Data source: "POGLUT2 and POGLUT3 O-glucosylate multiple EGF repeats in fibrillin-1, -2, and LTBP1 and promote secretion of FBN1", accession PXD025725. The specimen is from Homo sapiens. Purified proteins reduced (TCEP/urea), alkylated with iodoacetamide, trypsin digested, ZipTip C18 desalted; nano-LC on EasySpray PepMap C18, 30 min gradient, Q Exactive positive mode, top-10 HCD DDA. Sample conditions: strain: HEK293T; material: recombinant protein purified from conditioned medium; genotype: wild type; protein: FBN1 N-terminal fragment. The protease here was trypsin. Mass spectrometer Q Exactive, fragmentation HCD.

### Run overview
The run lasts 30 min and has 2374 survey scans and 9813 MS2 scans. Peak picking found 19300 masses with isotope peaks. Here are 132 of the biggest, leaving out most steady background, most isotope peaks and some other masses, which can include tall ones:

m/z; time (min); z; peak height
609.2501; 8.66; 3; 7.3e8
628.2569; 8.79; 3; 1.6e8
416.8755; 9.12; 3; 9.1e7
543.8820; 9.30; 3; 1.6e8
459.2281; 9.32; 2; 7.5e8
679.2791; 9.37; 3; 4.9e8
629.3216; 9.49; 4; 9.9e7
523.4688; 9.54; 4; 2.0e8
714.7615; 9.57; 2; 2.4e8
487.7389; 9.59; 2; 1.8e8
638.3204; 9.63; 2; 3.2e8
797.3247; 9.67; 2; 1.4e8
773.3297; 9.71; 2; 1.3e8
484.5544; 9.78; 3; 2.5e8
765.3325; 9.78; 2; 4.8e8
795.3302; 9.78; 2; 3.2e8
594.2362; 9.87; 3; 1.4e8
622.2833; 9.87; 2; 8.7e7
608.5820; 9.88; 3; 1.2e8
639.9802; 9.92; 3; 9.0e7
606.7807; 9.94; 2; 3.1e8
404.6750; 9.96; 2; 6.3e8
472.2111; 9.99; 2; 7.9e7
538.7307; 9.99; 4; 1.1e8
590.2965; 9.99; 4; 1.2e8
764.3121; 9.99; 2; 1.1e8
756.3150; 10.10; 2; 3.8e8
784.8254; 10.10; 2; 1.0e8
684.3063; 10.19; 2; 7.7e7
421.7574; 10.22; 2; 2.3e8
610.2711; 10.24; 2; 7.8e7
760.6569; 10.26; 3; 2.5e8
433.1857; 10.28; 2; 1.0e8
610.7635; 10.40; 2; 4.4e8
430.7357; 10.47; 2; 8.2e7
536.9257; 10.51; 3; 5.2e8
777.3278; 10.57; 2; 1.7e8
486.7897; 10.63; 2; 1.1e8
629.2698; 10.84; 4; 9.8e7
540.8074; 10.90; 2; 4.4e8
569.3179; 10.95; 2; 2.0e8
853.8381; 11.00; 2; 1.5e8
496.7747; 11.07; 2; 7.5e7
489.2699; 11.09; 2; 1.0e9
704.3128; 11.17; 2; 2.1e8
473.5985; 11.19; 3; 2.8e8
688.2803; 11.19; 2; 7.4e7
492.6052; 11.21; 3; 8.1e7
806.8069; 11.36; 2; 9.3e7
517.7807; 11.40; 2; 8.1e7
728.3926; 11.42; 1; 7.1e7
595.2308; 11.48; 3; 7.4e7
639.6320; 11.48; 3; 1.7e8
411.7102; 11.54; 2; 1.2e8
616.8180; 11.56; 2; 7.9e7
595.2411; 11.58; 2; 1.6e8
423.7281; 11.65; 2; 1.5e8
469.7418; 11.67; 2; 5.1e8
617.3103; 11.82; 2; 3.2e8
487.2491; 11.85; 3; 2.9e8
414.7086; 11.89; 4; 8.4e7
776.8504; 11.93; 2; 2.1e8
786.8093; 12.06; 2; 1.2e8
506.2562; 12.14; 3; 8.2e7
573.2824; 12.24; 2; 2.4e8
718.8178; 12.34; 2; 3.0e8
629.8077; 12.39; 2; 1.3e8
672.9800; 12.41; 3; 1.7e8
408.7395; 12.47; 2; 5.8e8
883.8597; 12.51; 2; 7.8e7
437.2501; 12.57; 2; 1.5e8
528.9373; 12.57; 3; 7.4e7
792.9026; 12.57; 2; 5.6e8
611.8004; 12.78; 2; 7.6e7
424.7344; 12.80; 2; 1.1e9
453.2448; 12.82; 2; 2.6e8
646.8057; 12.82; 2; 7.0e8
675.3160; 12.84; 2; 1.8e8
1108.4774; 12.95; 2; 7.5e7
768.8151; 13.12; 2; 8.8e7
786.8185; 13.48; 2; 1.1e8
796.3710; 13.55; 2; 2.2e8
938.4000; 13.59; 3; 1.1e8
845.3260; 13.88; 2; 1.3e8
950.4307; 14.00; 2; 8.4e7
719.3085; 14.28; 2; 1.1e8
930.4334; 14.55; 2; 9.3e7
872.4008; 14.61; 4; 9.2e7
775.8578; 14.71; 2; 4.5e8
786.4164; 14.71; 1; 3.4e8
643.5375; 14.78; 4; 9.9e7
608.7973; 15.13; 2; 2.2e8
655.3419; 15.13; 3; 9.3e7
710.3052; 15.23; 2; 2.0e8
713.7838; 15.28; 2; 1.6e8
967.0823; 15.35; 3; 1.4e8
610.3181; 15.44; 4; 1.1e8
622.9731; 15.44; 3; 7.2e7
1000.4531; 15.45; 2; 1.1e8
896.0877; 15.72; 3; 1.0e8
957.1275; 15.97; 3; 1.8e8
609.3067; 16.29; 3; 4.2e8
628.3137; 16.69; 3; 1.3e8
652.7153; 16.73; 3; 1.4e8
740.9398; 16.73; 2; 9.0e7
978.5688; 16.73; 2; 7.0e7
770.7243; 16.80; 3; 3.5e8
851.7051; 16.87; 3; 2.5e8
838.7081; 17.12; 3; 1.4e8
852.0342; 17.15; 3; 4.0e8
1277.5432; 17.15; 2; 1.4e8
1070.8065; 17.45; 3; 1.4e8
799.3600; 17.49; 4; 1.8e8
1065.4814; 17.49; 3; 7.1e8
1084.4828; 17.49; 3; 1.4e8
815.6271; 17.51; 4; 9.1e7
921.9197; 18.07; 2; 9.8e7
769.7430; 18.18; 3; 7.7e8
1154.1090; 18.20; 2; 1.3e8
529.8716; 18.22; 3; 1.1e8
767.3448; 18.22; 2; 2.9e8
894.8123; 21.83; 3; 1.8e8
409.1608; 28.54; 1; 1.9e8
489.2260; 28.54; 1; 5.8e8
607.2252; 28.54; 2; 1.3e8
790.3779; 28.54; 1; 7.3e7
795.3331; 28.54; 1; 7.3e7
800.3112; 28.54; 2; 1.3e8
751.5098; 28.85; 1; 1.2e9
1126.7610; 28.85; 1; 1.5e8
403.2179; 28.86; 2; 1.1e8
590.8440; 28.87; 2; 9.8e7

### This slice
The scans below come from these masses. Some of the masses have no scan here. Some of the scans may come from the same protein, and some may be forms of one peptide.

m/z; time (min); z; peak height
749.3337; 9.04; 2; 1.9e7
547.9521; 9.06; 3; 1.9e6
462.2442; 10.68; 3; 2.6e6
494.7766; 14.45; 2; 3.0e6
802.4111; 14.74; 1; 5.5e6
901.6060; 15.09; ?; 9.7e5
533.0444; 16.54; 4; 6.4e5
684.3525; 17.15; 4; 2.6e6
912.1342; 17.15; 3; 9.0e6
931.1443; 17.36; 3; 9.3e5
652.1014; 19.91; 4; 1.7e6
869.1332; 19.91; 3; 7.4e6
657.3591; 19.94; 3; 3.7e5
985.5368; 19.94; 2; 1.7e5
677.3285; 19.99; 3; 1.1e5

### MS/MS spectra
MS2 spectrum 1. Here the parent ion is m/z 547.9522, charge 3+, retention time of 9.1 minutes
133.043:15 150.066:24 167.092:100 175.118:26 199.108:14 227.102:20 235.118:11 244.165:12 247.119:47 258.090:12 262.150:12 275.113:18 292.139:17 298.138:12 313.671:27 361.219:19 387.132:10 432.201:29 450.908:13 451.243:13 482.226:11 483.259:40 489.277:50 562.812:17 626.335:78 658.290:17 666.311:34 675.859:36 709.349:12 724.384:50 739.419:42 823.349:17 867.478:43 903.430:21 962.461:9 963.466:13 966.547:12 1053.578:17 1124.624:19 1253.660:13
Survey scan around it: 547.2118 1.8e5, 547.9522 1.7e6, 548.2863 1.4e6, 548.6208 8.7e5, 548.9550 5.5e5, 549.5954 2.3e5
Rank 1: H(cam)PPEASVQIHQVSR
Estimated confidence: likely
Competing matches: (cam)-HPPEASVQIHQVSR (unlikely)
From: Latent-transforming growth factor beta-binding protein 1 (LTBP1, Q14766)
Explained peaks, taking the likeliest candidate: y1 = 175.12, y2 = 262.15, y3 = 361.22, y4 = 489.28, y5 = 626.34, y5^2 = 313.67, y6 = 739.42, y7 = 867.48, y8 = 966.55, y9 = 1053.58, y10 = 1124.62, y10^2 = 562.81, y11 = 1253.66, y12^2 = 675.86, y12^3 = 450.91, y13^2 = 724.38, y13^3 = 483.26, b2 = 292.14, b8 = 903.43, b6-H2O = 658.29, a1 = 167.09, internal-PE-CO = 199.11, internal-PE = 227.10, internal-PEA = 298.14, internal-PPEAS = 482.23, y12^3 13C = 451.24

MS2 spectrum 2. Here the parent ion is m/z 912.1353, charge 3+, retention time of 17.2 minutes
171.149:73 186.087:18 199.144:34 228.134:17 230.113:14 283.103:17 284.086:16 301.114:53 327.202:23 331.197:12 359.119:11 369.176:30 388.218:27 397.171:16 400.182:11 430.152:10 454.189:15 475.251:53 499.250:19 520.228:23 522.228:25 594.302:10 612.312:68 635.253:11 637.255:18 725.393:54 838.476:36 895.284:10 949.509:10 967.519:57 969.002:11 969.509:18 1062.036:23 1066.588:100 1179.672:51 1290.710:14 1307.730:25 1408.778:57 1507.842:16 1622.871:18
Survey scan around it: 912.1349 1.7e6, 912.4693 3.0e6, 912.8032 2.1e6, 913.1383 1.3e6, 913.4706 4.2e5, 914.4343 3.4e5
Rank 1: VVQGDIGEANEDVTQIVEILHSGPSK
Estimated confidence: confident
From: ATP-dependent RNA helicase DDX42 (DDX42, Q86XP3)
Explained peaks: y3 = 331.20, y4 = 388.22, y5 = 475.25, y6 = 612.31, y7 = 725.39, y8 = 838.48, y9 = 967.52, y10 = 1066.59, y11 = 1179.67, y12 = 1307.73, y13 = 1408.78, y14 = 1507.84, y15 = 1622.87, y18^2 = 969.00, y20^2 = 1062.04, b2 = 199.14, b3 = 327.20, b5 = 499.25, y6-H2O = 594.30, y9-H2O = 949.51, y12-NH3 = 1290.71, a2 = 171.15, internal-QG = 186.09, internal-VQ = 228.13, internal-TQ = 230.11, internal-QGD = 301.11, internal-NED = 359.12, internal-VQGD = 400.18, y18^2 13C = 969.51

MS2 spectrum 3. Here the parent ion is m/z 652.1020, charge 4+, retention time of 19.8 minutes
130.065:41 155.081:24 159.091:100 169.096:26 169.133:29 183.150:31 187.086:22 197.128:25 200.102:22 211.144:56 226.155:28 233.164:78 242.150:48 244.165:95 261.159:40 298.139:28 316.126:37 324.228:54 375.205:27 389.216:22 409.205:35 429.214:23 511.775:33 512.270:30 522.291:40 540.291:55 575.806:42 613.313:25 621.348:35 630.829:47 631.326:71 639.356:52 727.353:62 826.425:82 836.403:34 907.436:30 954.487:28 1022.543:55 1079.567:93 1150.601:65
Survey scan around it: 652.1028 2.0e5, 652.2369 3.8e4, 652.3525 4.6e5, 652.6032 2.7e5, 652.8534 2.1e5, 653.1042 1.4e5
Rank 1: VSEPLLWELFLQAGPVVNTHMPK
Estimated confidence: probable
From: Splicing factor 3B subunit 4 (SF3B4, Q15427)
Explained peaks: y2 = 244.17, y3 = 375.21, y4 = 512.27, y5 = 613.31, y6 = 727.35, y7 = 826.43, y9 = 1022.54, y9^2 = 511.78, y10 = 1079.57, y10^2 = 540.29, y11 = 1150.60, y11^2 = 575.81, b8 = 954.49, y2-H2O = 226.16, y12-H2O^2 = 630.83, y12-NH3^2 = 631.33, b2-H2O = 169.10, b3-H2O = 298.14, internal-GP = 155.08, internal-PV-CO = 169.13, internal-PL-CO = 183.15, internal-PV = 197.13, internal-QA = 200.10, internal-PL = 211.14, internal-LF-CO = 233.16, internal-LQ = 242.15, internal-LF = 261.16, internal-WE = 316.13, internal-PLL = 324.23, internal-FLQ = 389.22, internal-LWE = 429.21, imm. W = 159.09

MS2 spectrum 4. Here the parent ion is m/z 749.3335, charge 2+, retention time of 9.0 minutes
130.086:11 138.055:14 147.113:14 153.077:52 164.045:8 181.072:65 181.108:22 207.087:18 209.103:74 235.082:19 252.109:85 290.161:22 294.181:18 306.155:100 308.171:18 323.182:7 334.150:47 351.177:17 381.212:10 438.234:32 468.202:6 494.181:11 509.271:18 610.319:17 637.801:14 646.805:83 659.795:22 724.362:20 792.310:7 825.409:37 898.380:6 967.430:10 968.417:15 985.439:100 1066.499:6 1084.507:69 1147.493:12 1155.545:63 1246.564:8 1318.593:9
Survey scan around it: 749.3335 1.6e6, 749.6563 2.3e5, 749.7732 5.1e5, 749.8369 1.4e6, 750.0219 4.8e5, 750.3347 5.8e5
Rank 1: unidentified

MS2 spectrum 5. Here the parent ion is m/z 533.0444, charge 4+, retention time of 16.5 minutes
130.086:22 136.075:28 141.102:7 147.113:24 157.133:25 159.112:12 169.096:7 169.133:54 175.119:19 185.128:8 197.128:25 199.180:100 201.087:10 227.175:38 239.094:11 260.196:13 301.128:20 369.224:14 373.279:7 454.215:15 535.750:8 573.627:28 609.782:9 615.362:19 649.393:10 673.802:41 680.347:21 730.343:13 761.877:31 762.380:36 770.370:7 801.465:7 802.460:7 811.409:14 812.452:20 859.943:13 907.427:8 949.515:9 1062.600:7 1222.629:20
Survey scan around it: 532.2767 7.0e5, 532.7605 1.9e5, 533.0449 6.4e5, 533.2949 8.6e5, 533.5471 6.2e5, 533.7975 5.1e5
Rank 1: LLLAPVYHC(cam)LHYFELLK
Estimated confidence: confident
From: Son of sevenless homolog 1 (SOS1, Q07889)
Explained peaks: y1 = 147.11, y2 = 260.20, y3 = 373.28, y5 = 649.39, y6 = 812.45, y7 = 949.52, y8 = 1062.60, y9 = 1222.63, y10^2 = 680.35, y11^2 = 761.88, y12^2 = 811.41, y13^2 = 859.94, y13^3 = 573.63, b2 = 227.18, y1-NH3 = 130.09, a2 = 199.18, internal-AP-CO = 141.10, internal-LA-CO = 157.13, internal-AP = 169.10, internal-PV-CO = 169.13, internal-LA = 185.13, internal-PV = 197.13, internal-YH = 301.13, internal-PVYHC(cam)L = 770.37, imm. Y = 136.08, y11^2 13C = 762.38

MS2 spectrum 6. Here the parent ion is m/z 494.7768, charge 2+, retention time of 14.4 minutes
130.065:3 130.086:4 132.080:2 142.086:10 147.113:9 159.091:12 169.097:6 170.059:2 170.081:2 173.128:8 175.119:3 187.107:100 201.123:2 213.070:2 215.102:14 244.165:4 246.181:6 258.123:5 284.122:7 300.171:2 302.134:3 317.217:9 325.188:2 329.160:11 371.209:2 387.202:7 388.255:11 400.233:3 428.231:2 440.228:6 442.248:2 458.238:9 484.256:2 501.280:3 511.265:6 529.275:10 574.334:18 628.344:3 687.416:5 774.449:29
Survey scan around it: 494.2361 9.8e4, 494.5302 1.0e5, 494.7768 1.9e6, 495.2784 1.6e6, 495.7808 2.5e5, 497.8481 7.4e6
Rank 1: DVSLWAAVK
Estimated confidence: confident
From: C1GALT1-specific chaperone 1 (C1GALT1C1, Q96EU7)
Explained peaks: y1 = 147.11, y2 = 246.18, y3 = 317.22, y4 = 388.26, y5 = 574.33, y6 = 687.42, y7 = 774.45, b2 = 215.10, b3 = 302.13, y1-NH3 = 130.09, b3-H2O = 284.12, a2 = 187.11, internal-SL-CO = 173.13, internal-SL = 201.12, internal-WA = 258.12, internal-LW = 300.17, internal-WAA = 329.16, internal-LWA = 371.21, internal-SLW = 387.20, internal-WAAV = 428.23, internal-SLWA = 458.24, imm. W = 159.09

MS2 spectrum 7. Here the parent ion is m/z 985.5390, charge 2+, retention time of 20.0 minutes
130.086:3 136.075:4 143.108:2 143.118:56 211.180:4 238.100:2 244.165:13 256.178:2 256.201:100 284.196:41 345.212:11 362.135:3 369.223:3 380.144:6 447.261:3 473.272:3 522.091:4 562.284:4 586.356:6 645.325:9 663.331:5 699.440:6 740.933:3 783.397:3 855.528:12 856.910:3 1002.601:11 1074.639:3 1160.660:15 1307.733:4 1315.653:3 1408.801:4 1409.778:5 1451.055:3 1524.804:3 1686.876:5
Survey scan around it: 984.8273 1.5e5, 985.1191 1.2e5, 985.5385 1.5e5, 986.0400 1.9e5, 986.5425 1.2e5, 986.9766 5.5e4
Rank 1: (cam)-LLYDTFSAFGVILQTPK
Estimated confidence: likely
From: Splicing factor 3B subunit 4 (SF3B4, Q15427), if the peptide is right
Explained peaks: y2 = 244.17, y3 = 345.21, y4 = 473.27, y5 = 586.36, y6 = 699.44, y8 = 855.53, y9 = 1002.60, y11 = 1160.66, y12 = 1307.73, y13 = 1408.80, y15 = 1686.88, b2 = 284.20, b3 = 447.26, b4 = 562.28, b5 = 663.33, y1-NH3 = 130.09, b5-H2O = 645.33, a1 = 143.12, a2 = 256.20, internal-YDT-H2O = 362.14, internal-YDT = 380.14, imm. Y = 136.08

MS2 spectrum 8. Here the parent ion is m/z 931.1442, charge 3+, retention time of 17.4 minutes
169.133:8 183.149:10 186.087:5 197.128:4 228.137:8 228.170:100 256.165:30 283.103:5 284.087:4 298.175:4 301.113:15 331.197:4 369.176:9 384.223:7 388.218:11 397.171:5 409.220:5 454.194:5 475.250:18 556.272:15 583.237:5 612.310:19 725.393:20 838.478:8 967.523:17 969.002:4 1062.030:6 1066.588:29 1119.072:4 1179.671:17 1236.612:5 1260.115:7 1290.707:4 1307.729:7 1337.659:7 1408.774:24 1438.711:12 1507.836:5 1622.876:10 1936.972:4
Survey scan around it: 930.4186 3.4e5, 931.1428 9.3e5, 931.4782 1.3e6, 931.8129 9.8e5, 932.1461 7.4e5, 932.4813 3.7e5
Relative to scan 2, the neutral mass is about 57.03 Da heavier. Shared peaks include that scan's y10, y11, y12, y13, y14, y15, y18^2 and y20^2. Moved by the same mass: that scan's b2 to 256.17, b3 to 384.22, b5 to 556.27.
Rank 1: (cam)-VVQGDIGEANEDVTQIVEILHSGPSK
Estimated confidence: likely
From: ATP-dependent RNA helicase DDX42 (DDX42, Q86XP3), if the peptide is right
Explained peaks: y3 = 331.20, y4 = 388.22, y5 = 475.25, y6 = 612.31, y7 = 725.39, y8 = 838.48, y9 = 967.52, y10 = 1066.59, y11 = 1179.67, y12 = 1307.73, y13 = 1408.77, y14 = 1507.84, y15 = 1622.88, y18^2 = 969.00, y20^2 = 1062.03, b2 = 256.17, b3 = 384.22, b5 = 556.27, y12-NH3 = 1290.71, y24-NH3^2 = 1260.12, a2 = 228.17, internal-QG = 186.09, internal-QGD = 301.11

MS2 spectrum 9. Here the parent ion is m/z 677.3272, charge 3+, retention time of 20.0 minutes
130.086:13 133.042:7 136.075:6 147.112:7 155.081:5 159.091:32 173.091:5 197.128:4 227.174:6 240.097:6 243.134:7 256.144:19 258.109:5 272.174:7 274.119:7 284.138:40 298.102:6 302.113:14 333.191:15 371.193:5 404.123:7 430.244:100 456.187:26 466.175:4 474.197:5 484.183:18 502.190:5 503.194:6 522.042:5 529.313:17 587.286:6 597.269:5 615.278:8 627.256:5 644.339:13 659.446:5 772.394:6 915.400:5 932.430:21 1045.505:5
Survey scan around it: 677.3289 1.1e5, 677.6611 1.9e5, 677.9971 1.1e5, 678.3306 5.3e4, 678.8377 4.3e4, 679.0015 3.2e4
Rank 1: EADWILEQLC(cam)QDVPWK
Estimated confidence: confident
From: Alpha-ketoglutarate-dependent dioxygenase alkB homolog 3 (ALKBH3, Q96Q83)
Explained peaks: y1 = 147.11, y2 = 333.19, y3 = 430.24, y4 = 529.31, y5 = 644.34, y6 = 772.39, y7 = 932.43, y8 = 1045.51, y9^2 = 587.29, b4 = 502.19, b5 = 615.28, y1-NH3 = 130.09, y7-NH3 = 915.40, b3-H2O = 298.10, b4-H2O = 484.18, b5-H2O = 597.27, a2 = 173.09, a4 = 474.20, internal-VP = 197.13, internal-IL = 227.17, internal-EQ-H2O = 240.10, internal-LE = 243.13, internal-PW-CO = 256.14, internal-EQ = 258.11, internal-LC(cam) = 274.12, internal-PW = 284.14, internal-DW = 302.11, internal-LEQ = 371.19, internal-C(cam)QD = 404.12, imm. C(cam) = 133.04, imm. W = 159.09

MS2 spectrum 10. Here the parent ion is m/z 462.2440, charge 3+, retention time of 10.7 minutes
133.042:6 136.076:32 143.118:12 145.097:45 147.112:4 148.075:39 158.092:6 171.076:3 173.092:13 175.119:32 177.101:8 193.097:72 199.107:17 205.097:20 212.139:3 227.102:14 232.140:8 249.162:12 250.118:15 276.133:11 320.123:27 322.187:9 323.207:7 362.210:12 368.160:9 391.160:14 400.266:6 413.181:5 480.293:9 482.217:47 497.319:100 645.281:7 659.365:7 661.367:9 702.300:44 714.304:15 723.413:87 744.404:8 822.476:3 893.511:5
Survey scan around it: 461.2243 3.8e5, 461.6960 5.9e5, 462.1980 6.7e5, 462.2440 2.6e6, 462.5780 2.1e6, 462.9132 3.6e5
Rank 1: TADGFAVPEPPKR
Estimated confidence: confident
From: ATP-dependent RNA helicase DDX42 (DDX42, Q86XP3)
Explained peaks: y1 = 175.12, y3 = 400.27, y4 = 497.32, y4^2 = 249.16, y6 = 723.41, y6^2 = 362.21, y7 = 822.48, y8 = 893.51, b2 = 173.09, y1-NH3 = 158.09, y4-NH3 = 480.29, a2 = 145.10, internal-GF-CO = 177.10, internal-PE-CO = 199.11, internal-GF = 205.10, internal-PE = 227.10, internal-GFA = 276.13, internal-DGF = 320.12, internal-PPK = 323.21, internal-ADGF = 391.16

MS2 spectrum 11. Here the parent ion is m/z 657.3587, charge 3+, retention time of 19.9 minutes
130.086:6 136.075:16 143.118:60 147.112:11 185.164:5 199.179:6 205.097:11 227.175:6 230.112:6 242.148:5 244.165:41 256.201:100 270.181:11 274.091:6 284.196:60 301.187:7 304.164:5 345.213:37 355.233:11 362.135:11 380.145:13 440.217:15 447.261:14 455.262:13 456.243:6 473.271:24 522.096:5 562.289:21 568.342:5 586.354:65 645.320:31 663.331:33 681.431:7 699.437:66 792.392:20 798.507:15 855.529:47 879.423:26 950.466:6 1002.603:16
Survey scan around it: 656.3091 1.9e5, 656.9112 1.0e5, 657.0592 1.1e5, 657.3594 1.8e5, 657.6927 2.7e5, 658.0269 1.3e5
Rank 1: (cam)-LLYDTFSAFGVILQTPK
Estimated confidence: likely
From: Splicing factor 3B subunit 4 (SF3B4, Q15427), if the peptide is right
Explained peaks: y1 = 147.11, y2 = 244.17, y3 = 345.21, y4 = 473.27, y5 = 586.35, y6 = 699.44, y7 = 798.51, y8 = 855.53, y9 = 1002.60, b2 = 284.20, b3 = 447.26, b4 = 562.29, b5 = 663.33, y1-NH3 = 130.09, y4-H2O = 455.26, y4-NH3 = 456.24, y5-H2O = 568.34, y6-H2O = 681.43, b5-H2O = 645.32, b6-H2O = 792.39, b7-H2O = 879.42, b8-H2O = 950.47, a1 = 143.12, a2 = 256.20, internal-IL-CO = 199.18, internal-FG = 205.10, internal-IL = 227.18, internal-QT = 230.11, internal-LQ = 242.15, internal-GVI = 270.18, internal-FGV = 304.16, internal-ILQ = 355.23, internal-YDT-H2O = 362.14, internal-YDT = 380.15, imm. Y = 136.08

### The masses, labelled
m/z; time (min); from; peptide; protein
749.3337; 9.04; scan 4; unknown; -
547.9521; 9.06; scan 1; H(cam)PPEASVQIHQVSR (site uncertain); LTBP1
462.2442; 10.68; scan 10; TADGFAVPEPPKR; DDX42
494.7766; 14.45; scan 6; DVSLWAAVK; C1GALT1C1
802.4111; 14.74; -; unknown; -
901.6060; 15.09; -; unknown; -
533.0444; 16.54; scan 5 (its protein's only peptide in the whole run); LLLAPVYHC(cam)LHYFELLK; SOS1 (rests on one peptide)
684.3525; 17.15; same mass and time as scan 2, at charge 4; VVQGDIGEANEDVTQIVEILHSGPSK; DDX42
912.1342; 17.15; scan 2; VVQGDIGEANEDVTQIVEILHSGPSK; DDX42
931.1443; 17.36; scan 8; (cam)-VVQGDIGEANEDVTQIVEILHSGPSK (uncertain); DDX42, if the peptide is right
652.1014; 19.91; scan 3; VSEPLLWELFLQAGPVVNTHMPK; SF3B4
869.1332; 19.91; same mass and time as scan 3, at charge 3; VSEPLLWELFLQAGPVVNTHMPK; SF3B4
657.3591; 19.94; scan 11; (cam)-LLYDTFSAFGVILQTPK (uncertain); SF3B4, if the peptide is right
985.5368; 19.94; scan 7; (cam)-LLYDTFSAFGVILQTPK (uncertain); SF3B4, if the peptide is right
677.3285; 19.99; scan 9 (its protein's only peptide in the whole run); EADWILEQLC(cam)QDVPWK; ALKBH3 (rests on one peptide)

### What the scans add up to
- Scans 2 and 10: 2 peptides of ATP-dependent RNA helicase DDX42 (DDX42, Q86XP3). These scans cover residues 459-484 and 919-931 of its 938 residues. Scan 8 may belong here too.